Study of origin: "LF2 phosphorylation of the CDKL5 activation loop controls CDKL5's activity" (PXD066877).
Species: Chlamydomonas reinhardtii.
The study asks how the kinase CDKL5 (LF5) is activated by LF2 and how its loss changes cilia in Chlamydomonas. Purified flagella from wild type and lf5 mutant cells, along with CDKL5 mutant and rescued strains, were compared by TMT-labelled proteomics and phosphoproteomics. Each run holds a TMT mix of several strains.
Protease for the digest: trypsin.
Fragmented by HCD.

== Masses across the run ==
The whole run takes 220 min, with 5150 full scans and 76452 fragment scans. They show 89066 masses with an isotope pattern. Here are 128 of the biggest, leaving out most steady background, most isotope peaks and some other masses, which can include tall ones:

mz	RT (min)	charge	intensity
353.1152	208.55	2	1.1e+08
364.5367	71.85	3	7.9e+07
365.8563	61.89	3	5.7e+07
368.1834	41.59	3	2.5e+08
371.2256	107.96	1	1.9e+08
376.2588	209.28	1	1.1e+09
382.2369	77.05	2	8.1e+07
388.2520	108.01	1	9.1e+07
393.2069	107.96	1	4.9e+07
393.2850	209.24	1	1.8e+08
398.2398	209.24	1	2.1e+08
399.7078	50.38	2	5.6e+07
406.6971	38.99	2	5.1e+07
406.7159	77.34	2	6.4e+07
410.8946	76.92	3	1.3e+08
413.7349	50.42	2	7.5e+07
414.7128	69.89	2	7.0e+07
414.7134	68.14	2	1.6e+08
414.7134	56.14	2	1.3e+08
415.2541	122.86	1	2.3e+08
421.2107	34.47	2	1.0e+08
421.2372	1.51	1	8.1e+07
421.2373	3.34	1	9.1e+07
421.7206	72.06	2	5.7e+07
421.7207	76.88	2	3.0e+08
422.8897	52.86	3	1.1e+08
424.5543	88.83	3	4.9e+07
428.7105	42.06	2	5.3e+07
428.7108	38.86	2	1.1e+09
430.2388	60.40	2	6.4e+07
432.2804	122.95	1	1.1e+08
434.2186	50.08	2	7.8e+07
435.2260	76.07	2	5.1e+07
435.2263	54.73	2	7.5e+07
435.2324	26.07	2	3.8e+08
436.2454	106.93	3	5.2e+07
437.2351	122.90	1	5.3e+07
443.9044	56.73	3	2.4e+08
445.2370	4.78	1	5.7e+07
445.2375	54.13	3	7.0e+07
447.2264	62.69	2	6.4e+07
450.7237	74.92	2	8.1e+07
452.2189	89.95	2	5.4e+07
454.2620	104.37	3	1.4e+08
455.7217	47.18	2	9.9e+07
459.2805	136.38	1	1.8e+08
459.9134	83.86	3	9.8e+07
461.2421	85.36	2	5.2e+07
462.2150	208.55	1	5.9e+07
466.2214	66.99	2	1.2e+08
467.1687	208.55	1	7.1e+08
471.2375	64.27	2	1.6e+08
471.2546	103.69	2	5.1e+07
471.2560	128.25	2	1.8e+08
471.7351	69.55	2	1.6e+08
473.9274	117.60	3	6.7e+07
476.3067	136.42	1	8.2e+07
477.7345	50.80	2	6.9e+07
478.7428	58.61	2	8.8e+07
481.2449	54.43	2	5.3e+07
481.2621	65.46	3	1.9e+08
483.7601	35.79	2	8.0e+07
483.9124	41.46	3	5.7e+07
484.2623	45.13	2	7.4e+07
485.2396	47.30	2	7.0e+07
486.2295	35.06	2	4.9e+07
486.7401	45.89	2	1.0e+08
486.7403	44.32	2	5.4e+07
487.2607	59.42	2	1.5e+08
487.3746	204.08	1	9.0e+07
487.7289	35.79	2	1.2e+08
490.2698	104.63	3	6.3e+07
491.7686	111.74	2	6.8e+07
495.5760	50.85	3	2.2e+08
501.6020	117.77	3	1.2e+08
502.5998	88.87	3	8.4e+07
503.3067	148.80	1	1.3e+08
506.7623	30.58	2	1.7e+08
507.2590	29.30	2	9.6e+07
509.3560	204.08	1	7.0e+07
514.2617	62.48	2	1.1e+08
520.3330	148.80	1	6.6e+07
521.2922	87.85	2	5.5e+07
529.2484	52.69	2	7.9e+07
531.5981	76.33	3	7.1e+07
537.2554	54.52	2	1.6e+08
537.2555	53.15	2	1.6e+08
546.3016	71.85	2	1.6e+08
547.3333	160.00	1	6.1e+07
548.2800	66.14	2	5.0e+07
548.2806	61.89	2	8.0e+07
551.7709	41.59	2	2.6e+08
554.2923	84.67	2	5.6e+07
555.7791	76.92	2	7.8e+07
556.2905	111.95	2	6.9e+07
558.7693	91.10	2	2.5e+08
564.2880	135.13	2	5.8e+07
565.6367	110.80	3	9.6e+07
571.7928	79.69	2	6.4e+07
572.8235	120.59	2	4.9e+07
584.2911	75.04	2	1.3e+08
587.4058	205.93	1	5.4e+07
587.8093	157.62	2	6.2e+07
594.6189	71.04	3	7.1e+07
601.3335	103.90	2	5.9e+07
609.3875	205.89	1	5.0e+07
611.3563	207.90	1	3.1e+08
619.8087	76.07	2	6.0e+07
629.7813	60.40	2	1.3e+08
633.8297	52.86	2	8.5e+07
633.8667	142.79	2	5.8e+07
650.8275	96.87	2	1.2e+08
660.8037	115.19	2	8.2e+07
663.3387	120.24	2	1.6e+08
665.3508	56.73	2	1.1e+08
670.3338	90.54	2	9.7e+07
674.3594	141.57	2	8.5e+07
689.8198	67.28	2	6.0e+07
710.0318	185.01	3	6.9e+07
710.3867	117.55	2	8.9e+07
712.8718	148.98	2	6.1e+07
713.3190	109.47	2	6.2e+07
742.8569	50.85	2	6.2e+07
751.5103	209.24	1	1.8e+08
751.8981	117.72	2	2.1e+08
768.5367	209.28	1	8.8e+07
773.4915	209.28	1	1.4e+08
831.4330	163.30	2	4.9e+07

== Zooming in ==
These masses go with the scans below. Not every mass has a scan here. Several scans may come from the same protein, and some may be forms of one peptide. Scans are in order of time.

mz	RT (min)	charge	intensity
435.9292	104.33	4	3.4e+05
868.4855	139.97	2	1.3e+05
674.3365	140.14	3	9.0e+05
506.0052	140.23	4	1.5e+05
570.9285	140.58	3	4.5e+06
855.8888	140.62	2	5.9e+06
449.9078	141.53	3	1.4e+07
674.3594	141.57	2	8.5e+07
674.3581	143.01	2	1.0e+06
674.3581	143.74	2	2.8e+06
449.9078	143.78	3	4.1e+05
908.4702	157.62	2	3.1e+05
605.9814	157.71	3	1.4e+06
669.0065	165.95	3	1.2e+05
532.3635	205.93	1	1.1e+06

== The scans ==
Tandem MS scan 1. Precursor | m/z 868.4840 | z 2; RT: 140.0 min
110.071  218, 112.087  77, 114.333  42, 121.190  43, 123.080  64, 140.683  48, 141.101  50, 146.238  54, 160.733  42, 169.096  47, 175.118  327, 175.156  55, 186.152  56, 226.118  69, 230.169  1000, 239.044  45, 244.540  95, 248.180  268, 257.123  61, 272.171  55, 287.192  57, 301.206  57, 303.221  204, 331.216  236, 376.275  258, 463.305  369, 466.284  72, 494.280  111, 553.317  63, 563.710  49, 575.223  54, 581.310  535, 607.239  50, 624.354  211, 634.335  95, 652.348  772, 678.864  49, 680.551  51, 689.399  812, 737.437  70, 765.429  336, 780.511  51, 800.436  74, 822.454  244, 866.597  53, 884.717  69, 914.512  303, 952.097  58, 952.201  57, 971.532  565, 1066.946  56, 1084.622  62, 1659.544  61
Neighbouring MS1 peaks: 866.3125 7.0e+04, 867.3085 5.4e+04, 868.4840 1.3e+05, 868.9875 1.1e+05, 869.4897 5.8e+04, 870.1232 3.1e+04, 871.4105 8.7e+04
Peptide: (tmt)-TYSAIGPQPESK(tmt)
ID confidence: 99%
Interpreted peaks:
226.118: internal PQ
230.169: tag ion
303.221: a1
331.216: b1
376.275: y1
463.305: y2
466.284: a2
494.280: b2
553.317: a3
581.310: b3
624.354: a4
634.335: b4-H2O
652.348: b4
689.399: y4
737.437: a5
765.429: b5
800.436: y5-NH3
822.454: b6
914.512: y6
971.532: y7
1084.622: y8

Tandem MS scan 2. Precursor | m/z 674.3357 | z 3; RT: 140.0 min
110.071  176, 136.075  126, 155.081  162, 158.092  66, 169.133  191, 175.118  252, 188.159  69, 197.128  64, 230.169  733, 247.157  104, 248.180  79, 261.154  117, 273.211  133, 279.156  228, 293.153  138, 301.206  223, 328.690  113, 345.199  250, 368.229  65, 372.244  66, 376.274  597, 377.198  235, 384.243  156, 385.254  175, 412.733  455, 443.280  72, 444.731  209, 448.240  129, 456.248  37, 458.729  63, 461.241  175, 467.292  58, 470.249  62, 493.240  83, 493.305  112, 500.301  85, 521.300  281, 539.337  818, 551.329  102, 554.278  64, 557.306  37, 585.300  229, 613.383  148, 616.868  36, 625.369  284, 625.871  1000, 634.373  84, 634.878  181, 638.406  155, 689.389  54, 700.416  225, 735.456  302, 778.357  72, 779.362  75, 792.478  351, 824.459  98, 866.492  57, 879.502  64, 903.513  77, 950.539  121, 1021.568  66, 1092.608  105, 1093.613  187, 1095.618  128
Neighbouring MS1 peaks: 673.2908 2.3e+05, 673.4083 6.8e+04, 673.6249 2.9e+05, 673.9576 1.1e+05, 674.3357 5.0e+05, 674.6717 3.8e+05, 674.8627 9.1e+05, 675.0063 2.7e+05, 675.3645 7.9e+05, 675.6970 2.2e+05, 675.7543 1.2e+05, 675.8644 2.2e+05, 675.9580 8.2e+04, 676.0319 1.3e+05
Peptide: (tmt)-AM(ox)HVS(ph)YSQGPVYK(tmt)
ID confidence: 98%
Interpreted peaks:
110.071: imm(H)
136.075: imm(Y)
230.169: tag ion
273.211: a1
293.153: b3^2
301.206: b1
368.229: y4^2
376.274: y1
377.198: b5-H3PO4^2
384.243: b2-CH4SO
448.240: b2
458.729: b6-H3PO4^2
521.300: b3-CH4SO
539.337: y2
557.306: a3
585.300: b3
638.406: y3
735.456: y4
792.478: y5
903.513: y6-NH3

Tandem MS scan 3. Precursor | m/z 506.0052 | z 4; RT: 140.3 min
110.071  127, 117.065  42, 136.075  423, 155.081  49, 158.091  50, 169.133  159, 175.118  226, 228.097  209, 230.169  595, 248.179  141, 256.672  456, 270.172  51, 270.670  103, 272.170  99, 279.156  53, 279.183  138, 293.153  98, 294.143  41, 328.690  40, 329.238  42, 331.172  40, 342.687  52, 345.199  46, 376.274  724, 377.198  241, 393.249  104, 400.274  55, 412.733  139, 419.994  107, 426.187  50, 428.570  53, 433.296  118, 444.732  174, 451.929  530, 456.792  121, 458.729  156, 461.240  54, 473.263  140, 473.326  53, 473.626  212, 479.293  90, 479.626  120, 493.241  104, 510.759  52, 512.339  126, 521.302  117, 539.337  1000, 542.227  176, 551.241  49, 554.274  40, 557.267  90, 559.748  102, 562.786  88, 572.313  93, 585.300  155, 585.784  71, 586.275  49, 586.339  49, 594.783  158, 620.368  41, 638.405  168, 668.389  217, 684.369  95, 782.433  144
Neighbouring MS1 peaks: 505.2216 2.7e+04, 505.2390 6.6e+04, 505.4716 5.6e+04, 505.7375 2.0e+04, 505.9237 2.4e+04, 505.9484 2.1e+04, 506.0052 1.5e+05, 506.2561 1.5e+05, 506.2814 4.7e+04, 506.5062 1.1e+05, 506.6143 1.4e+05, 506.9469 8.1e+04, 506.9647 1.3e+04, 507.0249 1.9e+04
Same neutral mass as scan 2, at another charge and at about the same time. The peaks in common include that scan's b3, b3^2, y1, y2 and y3.
Peptide: (tmt)-AM(ox)HVS(ph)YSQGPVYK(tmt)
ID confidence: 98%
Interpreted peaks:
110.071: imm(H)
136.075: imm(Y)
230.169: tag ion
270.172: y2^2
293.153: b3^2
342.687: b4^2
376.274: y1
377.198: b5-H3PO4^2
426.187: b5^2
458.729: b6-H3PO4^2
521.302: b3-CH4SO
539.337: y2
542.227: b7-H2O^2
585.300: b3
594.783: b9-H3PO4^2
620.368: b4-CH4SO
638.405: y3
684.369: b4

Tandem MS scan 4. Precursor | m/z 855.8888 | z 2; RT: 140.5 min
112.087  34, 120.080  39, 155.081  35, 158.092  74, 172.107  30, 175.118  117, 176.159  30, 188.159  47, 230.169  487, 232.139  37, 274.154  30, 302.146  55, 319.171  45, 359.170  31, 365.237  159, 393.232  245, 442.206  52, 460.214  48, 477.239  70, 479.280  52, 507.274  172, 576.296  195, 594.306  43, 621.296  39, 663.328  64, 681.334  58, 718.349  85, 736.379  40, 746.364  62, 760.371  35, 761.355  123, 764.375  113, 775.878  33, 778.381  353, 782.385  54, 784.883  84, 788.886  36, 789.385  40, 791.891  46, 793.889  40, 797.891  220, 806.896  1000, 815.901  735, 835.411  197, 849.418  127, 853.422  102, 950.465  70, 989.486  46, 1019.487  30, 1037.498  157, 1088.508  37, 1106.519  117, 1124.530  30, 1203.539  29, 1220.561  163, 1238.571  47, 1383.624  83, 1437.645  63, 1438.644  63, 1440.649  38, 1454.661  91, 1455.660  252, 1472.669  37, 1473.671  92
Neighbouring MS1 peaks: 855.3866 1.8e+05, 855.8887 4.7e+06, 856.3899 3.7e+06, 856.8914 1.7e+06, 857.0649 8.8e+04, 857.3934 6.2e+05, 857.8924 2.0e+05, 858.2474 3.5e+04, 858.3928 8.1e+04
Peptide: (tmt)-YNS(ph)STAPGFGTSGR
ID confidence: 80%
Other contenders: (tmt)-YNSS(ph)TAPGFGTSGR 20%
Interpreted peaks (first sequence):
112.087: imm(R-NH3)
120.080: imm(F)
155.081: internal PG
158.092: y1-NH3
175.118: y1
230.169: tag ion
232.139: y2
302.146: y3-NH3
319.171: y3
359.170: internal PGFG
365.237: a1
393.232: b1
460.214: y5-NH3
477.239: y5
479.280: a2
507.274: b2
576.296: b3-H3PO4
663.328: b4-H3PO4
681.334: y7
760.371: y8-H2O
761.355: y8-NH3
764.375: b5-H3PO4
778.381: y8
806.896: precursor-H3PO4^2
835.411: b6-H3PO4
849.418: y9
950.465: y10
989.486: b8-H3PO4
1019.487: y11-H2O
1037.498: y11
1106.519: y12-H3PO4
1220.561: y13-H3PO4

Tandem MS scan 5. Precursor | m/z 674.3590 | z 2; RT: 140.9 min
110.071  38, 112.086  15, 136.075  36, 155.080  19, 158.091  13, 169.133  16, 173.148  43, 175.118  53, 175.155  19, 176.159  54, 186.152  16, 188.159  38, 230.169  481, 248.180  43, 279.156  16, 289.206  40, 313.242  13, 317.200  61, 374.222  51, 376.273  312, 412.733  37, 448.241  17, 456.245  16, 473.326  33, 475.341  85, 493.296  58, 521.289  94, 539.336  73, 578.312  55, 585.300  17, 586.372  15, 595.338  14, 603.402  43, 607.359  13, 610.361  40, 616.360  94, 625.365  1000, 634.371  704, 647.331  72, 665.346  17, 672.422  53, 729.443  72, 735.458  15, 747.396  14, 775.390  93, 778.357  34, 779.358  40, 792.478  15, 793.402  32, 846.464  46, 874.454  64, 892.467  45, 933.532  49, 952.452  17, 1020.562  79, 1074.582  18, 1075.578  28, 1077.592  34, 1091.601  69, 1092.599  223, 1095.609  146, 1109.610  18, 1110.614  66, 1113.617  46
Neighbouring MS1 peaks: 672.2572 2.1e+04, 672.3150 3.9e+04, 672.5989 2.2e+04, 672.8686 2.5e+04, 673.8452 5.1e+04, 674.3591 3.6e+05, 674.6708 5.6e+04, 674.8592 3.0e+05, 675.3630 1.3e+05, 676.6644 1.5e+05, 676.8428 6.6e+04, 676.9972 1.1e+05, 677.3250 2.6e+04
Peptide: (tmt)-SGFGS(ph)QVK(tmt)
ID confidence: 99%
Interpreted peaks:
230.169: tag ion
289.206: a1
317.200: b1
374.222: b2
376.273: y1
475.341: y2
493.296: a3
521.289: b3
578.312: b4
586.372: y3-NH3
603.402: y3
625.365: precursor-H3PO4^2
647.331: b5-H3PO4
665.346: precursor-H2O^2
672.422: y4-H3PO4
729.443: y5-H3PO4
775.390: b6-H3PO4
874.454: b7-H3PO4
933.532: y7-H3PO4

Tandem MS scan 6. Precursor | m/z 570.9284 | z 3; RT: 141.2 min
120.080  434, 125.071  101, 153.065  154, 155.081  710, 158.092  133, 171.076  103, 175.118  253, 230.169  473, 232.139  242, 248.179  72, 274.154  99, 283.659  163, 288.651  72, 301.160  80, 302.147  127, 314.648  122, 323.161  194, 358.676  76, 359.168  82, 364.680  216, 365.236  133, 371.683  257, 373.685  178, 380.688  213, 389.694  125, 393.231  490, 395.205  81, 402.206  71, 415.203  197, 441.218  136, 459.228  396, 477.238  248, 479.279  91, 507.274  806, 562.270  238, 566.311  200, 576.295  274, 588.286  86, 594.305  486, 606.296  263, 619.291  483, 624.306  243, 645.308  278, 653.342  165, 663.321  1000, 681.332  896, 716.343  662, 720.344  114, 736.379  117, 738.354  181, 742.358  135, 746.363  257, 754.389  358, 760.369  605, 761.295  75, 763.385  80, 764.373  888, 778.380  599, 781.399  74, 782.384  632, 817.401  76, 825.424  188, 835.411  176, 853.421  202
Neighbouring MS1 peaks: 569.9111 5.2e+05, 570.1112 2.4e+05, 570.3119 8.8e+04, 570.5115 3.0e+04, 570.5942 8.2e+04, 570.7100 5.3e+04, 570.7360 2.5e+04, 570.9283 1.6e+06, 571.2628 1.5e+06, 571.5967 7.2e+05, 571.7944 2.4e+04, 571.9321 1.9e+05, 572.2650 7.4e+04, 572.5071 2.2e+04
Peptide: (tmt)-YNSSTAPGFGTS(ph)GR
ID confidence: 85%
Other contenders: (tmt)-YNSSTAPGFGT(ph)SGR 10%
Interpreted peaks (first sequence):
120.080: imm(F)
155.081: internal PG
158.092: y1-NH3
175.118: y1
230.169: tag ion
232.139: y2
301.160: y3-H3PO4
302.147: internal PGF
359.168: internal PGFG
365.236: a1
380.688: y8-H3PO4^2
393.231: b1
402.206: y4-H3PO4
459.228: y5-H3PO4
479.279: a2
507.274: b2
566.311: a3
576.295: b3-H2O
594.305: b3
606.296: y6-H3PO4
653.342: a4
663.321: b4-H2O
681.332: b4
754.389: a5
760.369: y8-H3PO4
761.295: y7
764.373: b5-H2O
782.384: b5
825.424: a6
835.411: b6-H2O
853.421: b6

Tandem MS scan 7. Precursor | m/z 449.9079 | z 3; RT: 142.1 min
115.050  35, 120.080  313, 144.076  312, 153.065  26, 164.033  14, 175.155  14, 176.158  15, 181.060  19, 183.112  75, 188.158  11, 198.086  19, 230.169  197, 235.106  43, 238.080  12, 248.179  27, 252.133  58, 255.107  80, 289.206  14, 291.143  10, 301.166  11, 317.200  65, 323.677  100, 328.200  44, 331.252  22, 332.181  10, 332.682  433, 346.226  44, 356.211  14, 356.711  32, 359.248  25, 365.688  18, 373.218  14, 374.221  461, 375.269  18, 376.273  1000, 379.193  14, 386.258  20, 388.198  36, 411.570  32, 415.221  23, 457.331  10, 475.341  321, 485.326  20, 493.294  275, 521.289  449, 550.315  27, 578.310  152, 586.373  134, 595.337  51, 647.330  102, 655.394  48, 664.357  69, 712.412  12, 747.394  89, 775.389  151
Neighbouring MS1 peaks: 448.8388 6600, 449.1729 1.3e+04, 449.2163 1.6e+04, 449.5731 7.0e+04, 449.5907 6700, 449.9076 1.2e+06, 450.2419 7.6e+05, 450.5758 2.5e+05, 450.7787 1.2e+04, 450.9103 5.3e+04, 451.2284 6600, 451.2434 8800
The same neutral mass as scan 5, at another charge. The peaks in common include that scan's b1, b2, b3, b4, y1 and y2.
Peptide: (tmt)-SGFGS(ph)QVK(tmt)
ID confidence: 99%
Interpreted peaks:
120.080: imm(F)
230.169: tag ion
289.206: a1
317.200: b1
346.226: a2
356.211: b2-H2O
359.248: y1-NH3
374.221: b2
376.273: y1
457.331: y2-H2O
475.341: y2
493.294: a3
521.289: b3
550.315: a4
578.310: b4
586.373: y3-NH3
647.330: b5-H3PO4
775.389: b6-H3PO4

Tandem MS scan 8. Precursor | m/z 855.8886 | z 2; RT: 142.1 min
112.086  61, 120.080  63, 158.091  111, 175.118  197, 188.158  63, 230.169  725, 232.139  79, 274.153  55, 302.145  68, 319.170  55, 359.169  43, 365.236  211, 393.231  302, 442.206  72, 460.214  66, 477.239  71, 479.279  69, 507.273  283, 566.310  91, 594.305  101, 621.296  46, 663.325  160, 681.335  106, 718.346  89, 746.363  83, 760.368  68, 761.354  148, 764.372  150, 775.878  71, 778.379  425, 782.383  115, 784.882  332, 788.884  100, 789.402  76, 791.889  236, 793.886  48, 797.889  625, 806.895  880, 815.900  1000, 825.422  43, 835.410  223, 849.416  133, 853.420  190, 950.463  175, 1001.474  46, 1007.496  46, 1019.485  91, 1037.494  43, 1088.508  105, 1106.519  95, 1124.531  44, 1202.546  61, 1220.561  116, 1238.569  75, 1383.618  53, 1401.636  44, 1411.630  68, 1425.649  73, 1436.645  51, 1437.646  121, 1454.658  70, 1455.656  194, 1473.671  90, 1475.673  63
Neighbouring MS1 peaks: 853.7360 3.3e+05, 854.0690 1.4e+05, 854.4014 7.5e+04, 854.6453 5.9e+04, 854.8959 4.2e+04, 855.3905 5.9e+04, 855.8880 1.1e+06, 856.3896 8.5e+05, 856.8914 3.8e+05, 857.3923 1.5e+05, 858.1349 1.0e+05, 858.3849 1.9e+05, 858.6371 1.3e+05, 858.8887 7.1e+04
Same neutral mass as scan 6, at another charge. A modification may sit on another residue here, which would move the fragments between the two sites. The peaks in common include scan 6's b1, b2, b3, y1 and y2.
Peptide: (tmt)-YNSS(ph)TAPGFGTSGR
ID confidence: 90%
Other contenders: (tmt)-YNS(ph)STAPGFGTSGR 5%
Interpreted peaks (first sequence):
112.086: imm(R-NH3)
120.080: imm(F)
158.091: y1-NH3
175.118: y1
230.169: tag ion
232.139: y2
302.145: y3-NH3
319.170: y3
359.169: internal PGFG
365.236: a1
393.231: b1
460.214: y5-NH3
477.239: y5
479.279: a2
507.273: b2
566.310: a3
594.305: b3
663.325: b4-H3PO4
760.368: y8-H2O
761.354: y8-NH3
764.372: b5-H3PO4
778.379: y8
806.895: precursor-H3PO4^2
835.410: b6-H3PO4
849.416: y9
950.463: y10
1019.485: y11-H3PO4
1106.519: y12-H3PO4
1220.561: y13-H3PO4

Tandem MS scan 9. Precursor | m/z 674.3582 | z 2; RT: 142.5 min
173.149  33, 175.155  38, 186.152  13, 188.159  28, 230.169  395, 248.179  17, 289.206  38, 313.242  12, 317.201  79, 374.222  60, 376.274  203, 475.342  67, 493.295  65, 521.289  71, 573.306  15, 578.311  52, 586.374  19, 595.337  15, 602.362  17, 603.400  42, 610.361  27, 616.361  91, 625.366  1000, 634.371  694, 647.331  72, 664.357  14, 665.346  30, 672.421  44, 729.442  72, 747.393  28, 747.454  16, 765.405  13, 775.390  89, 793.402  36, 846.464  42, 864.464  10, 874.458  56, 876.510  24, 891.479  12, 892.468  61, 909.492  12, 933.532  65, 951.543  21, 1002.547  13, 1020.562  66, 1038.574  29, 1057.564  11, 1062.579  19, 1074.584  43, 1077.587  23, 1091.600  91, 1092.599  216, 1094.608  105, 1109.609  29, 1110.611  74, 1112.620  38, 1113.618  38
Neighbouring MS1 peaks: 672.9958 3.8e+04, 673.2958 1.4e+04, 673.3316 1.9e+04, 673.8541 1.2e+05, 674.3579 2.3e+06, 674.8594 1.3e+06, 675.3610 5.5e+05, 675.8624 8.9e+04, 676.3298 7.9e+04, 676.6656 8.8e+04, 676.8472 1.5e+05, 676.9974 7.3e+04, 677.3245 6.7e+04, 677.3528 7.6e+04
Same neutral mass as scan 7, at another charge and at about the same time. The peaks in common include scan 7's b1, b2, b3, b4, y1 and y2.
Peptide: (tmt)-SGFGS(ph)QVK(tmt)
ID confidence: 99%
Interpreted peaks:
230.169: tag ion
289.206: a1
317.201: b1
374.222: b2
376.274: y1
475.342: y2
493.295: a3
521.289: b3
578.311: b4
586.374: y3-NH3
603.400: y3
625.366: precursor-H3PO4^2
647.331: b5-H3PO4
665.346: precursor-H2O^2
672.421: y4-H3PO4
729.442: y5-H3PO4
775.390: b6-H3PO4
874.458: b7-H3PO4
876.510: y6-H3PO4
933.532: y7-H3PO4

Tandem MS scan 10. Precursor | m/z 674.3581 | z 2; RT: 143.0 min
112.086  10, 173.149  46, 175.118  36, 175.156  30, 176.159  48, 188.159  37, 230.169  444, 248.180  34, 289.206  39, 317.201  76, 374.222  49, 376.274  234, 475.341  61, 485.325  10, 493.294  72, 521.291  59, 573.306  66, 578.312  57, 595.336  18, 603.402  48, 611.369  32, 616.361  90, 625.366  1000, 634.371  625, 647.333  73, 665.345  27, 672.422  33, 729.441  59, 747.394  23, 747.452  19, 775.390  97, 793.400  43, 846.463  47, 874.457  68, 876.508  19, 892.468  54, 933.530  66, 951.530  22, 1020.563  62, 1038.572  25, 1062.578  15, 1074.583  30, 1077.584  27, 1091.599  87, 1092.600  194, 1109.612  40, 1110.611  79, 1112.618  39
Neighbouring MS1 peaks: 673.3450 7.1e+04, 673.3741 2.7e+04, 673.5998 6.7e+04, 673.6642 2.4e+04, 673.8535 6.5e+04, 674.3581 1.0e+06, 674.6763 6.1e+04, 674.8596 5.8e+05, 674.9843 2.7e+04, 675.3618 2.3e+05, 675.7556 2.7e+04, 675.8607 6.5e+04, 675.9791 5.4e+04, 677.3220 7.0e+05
The same precursor as scan 9. Shared peaks include that scan's b1, b2, b3, b4, y1, y2 and y3.
Peptide: (tmt)-SGFGS(ph)QVK(tmt)
ID confidence: 99%
Interpreted peaks:
230.169: tag ion
289.206: a1
317.201: b1
374.222: b2
376.274: y1
475.341: y2
493.294: a3
521.291: b3
578.312: b4
603.402: y3
625.366: precursor-H3PO4^2
647.333: b5-H3PO4
665.345: precursor-H2O^2
672.422: y4-H3PO4
729.441: y5-H3PO4
775.390: b6-H3PO4
874.457: b7-H3PO4
876.508: y6-H3PO4
933.530: y7-H3PO4

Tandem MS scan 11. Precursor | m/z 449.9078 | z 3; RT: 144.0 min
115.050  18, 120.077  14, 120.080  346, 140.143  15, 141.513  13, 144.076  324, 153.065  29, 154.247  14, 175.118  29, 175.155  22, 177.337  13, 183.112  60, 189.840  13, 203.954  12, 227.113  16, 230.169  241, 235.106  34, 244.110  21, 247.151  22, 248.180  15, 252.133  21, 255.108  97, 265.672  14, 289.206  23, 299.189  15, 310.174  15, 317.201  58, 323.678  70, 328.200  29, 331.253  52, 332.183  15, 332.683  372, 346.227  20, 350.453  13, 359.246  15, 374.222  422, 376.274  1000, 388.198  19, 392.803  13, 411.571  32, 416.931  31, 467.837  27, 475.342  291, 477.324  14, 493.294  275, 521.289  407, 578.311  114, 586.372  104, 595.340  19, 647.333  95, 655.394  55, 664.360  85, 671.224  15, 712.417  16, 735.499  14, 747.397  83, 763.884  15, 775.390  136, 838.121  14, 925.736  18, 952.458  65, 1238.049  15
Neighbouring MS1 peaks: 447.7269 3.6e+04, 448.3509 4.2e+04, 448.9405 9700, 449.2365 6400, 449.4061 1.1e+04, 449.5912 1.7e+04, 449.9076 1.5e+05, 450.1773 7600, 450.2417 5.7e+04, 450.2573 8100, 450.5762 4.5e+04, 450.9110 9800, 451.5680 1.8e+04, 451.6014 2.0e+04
The same neutral mass as scan 10, at another charge. The peaks in common include that scan's b1, b2, b3, b4, y1 and y2.
Peptide: (tmt)-SGFGS(ph)QVK(tmt)
ID confidence: 99%
Interpreted peaks:
120.080: imm(F)
230.169: tag ion
289.206: a1
317.201: b1
346.227: a2
359.246: y1-NH3
374.222: b2
376.274: y1
475.342: y2
493.294: a3
521.289: b3
578.311: b4
586.372: y3-NH3
647.333: b5-H3PO4
775.390: b6-H3PO4

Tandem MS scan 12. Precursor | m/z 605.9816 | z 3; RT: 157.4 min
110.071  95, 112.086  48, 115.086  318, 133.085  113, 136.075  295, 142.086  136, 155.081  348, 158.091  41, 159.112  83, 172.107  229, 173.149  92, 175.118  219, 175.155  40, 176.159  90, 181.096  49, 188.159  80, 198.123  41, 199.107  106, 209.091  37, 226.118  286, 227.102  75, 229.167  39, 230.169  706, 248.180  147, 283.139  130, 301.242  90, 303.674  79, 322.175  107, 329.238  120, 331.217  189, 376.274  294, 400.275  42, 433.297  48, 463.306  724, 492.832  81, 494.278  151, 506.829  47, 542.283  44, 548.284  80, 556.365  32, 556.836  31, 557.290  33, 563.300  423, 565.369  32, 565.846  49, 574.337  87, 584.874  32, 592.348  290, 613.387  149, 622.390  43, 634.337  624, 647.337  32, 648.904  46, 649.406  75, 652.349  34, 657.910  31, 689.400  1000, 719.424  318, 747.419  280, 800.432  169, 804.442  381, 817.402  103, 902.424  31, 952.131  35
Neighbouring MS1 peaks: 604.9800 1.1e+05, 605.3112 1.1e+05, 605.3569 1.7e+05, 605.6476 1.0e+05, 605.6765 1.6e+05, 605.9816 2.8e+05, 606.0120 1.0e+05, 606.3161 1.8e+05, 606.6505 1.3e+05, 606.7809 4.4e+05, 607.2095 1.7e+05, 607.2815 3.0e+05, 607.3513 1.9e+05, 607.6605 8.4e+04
Against scan 1, this peptide measures about 79.97 Da heavier. Recurring here: scan 1's b1, b2, y1, y2 and y4. Shifted by that mass: scan 1's b6 to 902.424.
Peptide: (tmt)-TYS(ph)AIGPQPESK(tmt)
ID confidence: 99%
Interpreted peaks:
136.075: imm(Y)
155.081: internal GP
198.123: internal PQ-CO
199.107: internal PE-CO
209.091: internal PE-H2O
226.118: internal PQ
227.102: internal PE
230.169: tag ion
283.139: internal GPQ
331.217: b1
376.274: y1
463.306: y2
494.278: b2
563.300: b3-H3PO4
574.337: y3-H2O
592.348: y3
634.337: b4-H3PO4
689.400: y4
747.419: b5-H3PO4
800.432: y5-NH3
804.442: b6-H3PO4
902.424: b6

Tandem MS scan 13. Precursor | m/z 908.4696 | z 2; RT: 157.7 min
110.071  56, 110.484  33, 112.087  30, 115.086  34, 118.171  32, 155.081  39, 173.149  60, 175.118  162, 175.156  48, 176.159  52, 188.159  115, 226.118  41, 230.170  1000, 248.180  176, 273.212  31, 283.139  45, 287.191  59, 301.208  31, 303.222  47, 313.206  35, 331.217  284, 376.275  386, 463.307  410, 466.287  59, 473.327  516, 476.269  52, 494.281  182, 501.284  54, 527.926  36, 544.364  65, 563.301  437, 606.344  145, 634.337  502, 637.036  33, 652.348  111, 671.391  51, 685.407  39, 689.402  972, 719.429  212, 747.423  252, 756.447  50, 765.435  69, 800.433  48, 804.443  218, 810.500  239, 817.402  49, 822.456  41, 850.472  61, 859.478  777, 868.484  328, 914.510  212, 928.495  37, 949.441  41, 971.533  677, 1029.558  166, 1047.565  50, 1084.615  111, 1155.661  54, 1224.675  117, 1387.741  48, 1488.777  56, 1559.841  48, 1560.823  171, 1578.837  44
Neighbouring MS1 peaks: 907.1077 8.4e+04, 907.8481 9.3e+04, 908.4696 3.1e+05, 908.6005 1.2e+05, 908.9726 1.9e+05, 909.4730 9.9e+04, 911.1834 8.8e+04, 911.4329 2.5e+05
The same neutral mass as scan 12, at another charge and at about the same time. The peaks in common include that scan's b1, b2, y1, y2 and y4.
Peptide: (tmt)-TYS(ph)AIGPQPESK(tmt)
ID confidence: 99%
Interpreted peaks:
155.081: internal GP
226.118: internal PQ
230.170: tag ion
283.139: internal GPQ
303.222: a1
331.217: b1
376.275: y1
463.307: y2
466.287: a2
476.269: b2-H2O
494.281: b2
563.301: b3-H3PO4
634.337: b4-H3PO4
671.391: y4-H2O
689.402: y4
747.423: b5-H3PO4
800.433: y5-NH3
804.443: b6-H3PO4
859.478: precursor-H3PO4^2
914.510: y6
971.533: y7
1029.558: b8-H3PO4
1084.615: y8
1155.661: y9
1224.675: y10-H3PO4
1387.741: y11-H3PO4

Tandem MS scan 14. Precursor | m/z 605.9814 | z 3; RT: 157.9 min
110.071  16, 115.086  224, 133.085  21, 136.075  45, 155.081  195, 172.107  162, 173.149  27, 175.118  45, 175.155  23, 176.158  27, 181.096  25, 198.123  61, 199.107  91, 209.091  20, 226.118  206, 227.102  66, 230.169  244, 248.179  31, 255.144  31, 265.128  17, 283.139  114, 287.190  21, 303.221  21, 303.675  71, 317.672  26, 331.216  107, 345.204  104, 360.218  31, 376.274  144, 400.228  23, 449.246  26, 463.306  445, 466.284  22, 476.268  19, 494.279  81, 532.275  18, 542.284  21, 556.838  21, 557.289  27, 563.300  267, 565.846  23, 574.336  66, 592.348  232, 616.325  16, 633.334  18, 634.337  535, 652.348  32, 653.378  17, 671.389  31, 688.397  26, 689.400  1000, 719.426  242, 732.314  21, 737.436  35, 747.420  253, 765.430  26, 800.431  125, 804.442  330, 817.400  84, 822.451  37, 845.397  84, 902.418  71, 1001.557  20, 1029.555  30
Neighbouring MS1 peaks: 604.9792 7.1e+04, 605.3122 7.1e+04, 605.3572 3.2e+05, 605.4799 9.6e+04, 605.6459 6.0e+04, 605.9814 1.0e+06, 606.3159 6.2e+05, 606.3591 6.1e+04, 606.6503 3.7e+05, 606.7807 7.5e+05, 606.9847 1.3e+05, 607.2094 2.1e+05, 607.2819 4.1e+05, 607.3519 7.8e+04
The same precursor as scan 12. Shared peaks include scan 12's b1, b2, b6, y1, y2, y3 and y4.
Peptide: (tmt)-TYS(ph)AIGPQPESK(tmt)
ID confidence: 99%
Interpreted peaks:
136.075: imm(Y)
155.081: internal GP
198.123: internal PQ-CO
199.107: internal PE-CO
209.091: internal PE-H2O
226.118: internal PQ
227.102: internal PE
230.169: tag ion
283.139: internal GPQ
303.221: a1
331.216: b1
345.204: y4^2
376.274: y1
400.228: y5-H2O^2
449.246: y6-NH3^2
463.306: y2
466.284: a2
476.268: b2-H2O
494.279: b2
563.300: b3-H3PO4
574.336: y3-H2O
592.348: y3
634.337: b4-H3PO4
671.389: y4-H2O
689.400: y4
732.314: b4
747.420: b5-H3PO4
800.431: y5-NH3
804.442: b6-H3PO4
817.400: a5
845.397: b5
902.418: b6
1029.555: b8-H3PO4

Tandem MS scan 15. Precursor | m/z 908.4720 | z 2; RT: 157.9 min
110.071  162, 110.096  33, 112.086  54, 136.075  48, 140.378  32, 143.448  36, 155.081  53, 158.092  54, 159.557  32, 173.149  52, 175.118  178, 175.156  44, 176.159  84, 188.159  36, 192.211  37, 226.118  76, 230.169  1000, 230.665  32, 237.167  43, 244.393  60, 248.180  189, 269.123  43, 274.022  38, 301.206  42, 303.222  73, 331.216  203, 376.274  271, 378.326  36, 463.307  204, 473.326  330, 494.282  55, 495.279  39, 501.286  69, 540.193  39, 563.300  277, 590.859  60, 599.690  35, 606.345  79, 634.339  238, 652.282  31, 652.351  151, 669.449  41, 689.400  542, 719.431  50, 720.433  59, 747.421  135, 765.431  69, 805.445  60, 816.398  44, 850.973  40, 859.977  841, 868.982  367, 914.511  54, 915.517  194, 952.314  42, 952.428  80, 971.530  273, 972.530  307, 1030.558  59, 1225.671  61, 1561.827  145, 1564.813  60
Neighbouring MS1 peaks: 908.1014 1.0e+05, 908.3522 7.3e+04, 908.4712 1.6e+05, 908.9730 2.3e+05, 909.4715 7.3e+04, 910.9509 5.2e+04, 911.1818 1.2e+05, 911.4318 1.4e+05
Same precursor as scan 13 and at about the same time. Shared peaks include that scan's b1, b2, y1, y2, y4, y6 and y7.
Peptide: (tmt)-TYS(ph)AIGPQPESK(tmt)
ID confidence: 99%
Interpreted peaks:
136.075: imm(Y)
230.169: tag ion
303.222: a1
331.216: b1
376.274: y1
463.307: y2
494.282: b2
563.300: b3-H3PO4
634.339: b4-H3PO4
689.400: y4
747.421: b5-H3PO4
914.511: y6
971.530: y7
972.530: y7 iso1

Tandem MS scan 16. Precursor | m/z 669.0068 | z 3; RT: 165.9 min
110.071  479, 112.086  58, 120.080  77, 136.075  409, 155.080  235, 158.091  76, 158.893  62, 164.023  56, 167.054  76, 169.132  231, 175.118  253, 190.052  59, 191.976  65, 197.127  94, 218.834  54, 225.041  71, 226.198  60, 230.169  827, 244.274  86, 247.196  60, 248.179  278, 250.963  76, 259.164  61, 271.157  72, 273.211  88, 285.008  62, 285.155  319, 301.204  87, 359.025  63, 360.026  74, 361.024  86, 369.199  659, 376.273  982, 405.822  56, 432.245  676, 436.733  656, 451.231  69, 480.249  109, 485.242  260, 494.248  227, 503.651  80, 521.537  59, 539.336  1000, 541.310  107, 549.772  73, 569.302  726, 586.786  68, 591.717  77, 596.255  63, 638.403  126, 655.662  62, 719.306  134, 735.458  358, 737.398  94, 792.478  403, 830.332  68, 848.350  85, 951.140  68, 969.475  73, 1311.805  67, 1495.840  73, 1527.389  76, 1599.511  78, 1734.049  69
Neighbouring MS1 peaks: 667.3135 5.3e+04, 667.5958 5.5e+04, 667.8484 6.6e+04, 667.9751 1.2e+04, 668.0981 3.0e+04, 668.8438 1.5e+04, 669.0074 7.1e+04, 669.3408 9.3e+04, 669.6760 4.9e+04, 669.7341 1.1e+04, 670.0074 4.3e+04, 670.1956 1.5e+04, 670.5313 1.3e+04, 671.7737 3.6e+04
Relative to scan 2, the neutral mass is about 15.99 Da lighter. Shared peaks include scan 2's b1, y1, y2, y3, y4 and y5. Shifted by that mass, divided by the ion's charge: scan 2's b2 to 432.245, b3 to 569.302, b3^2 to 285.155.
Peptide: (tmt)-AMHVS(ph)YSQGPVYK(tmt)
ID confidence: 98%
Interpreted peaks:
110.071: imm(H)
136.075: imm(Y)
155.080: internal GP
169.132: internal PV-CO
197.127: internal PV
230.169: tag ion
273.211: a1
285.155: b3^2
301.204: b1
369.199: b5-H3PO4^2
376.273: y1
432.245: b2
494.248: b7-H3PO4^2
539.336: y2
541.310: a3
569.302: b3
586.786: b9-H3PO4^2
638.403: y3
735.458: y4
737.398: b5-H3PO4
792.478: y5

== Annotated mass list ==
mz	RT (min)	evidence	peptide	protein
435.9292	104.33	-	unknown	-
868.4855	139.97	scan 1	(tmt)-TYSAIGPQPESK(tmt)	Uncharacterized protein (A8HXB8)
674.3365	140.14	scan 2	(tmt)-AM(ox)HVS(ph)YSQGPVYK(tmt)	Uncharacterized protein (A8HXB8)
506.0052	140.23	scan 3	(tmt)-AM(ox)HVS(ph)YSQGPVYK(tmt)	Uncharacterized protein (A8HXB8)
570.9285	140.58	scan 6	(tmt)-YNSSTAPGFGTS(ph)GR (site uncertain)	Uncharacterized protein (A8HXB8)
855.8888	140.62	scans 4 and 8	(tmt)-YNSS(ph)TAPGFGTSGR (site uncertain)	Uncharacterized protein (A8HXB8)
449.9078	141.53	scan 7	(tmt)-SGFGS(ph)QVK(tmt)	Uncharacterized protein (A8HXB8)
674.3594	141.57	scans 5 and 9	(tmt)-SGFGS(ph)QVK(tmt)	Uncharacterized protein (A8HXB8)
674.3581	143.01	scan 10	(tmt)-SGFGS(ph)QVK(tmt)	Uncharacterized protein (A8HXB8)
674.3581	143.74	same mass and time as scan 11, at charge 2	(tmt)-SGFGS(ph)QVK(tmt)	Uncharacterized protein (A8HXB8)
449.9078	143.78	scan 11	(tmt)-SGFGS(ph)QVK(tmt)	Uncharacterized protein (A8HXB8)
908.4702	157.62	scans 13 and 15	(tmt)-TYS(ph)AIGPQPESK(tmt)	Uncharacterized protein (A8HXB8)
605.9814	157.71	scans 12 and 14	(tmt)-TYS(ph)AIGPQPESK(tmt)	Uncharacterized protein (A8HXB8)
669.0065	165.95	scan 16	(tmt)-AMHVS(ph)YSQGPVYK(tmt)	Uncharacterized protein (A8HXB8)
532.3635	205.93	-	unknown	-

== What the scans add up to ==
- Scans 1, 2, 3, 4, 5, 6, 7, 8, 9, 10, 11, 12, 13, 14, 15 and 16: 4 peptides of Uncharacterized protein (CHLRE_06g261900v5, A8HXB8). These scans cover residues 13-20 and 51-89 of its 297 residues.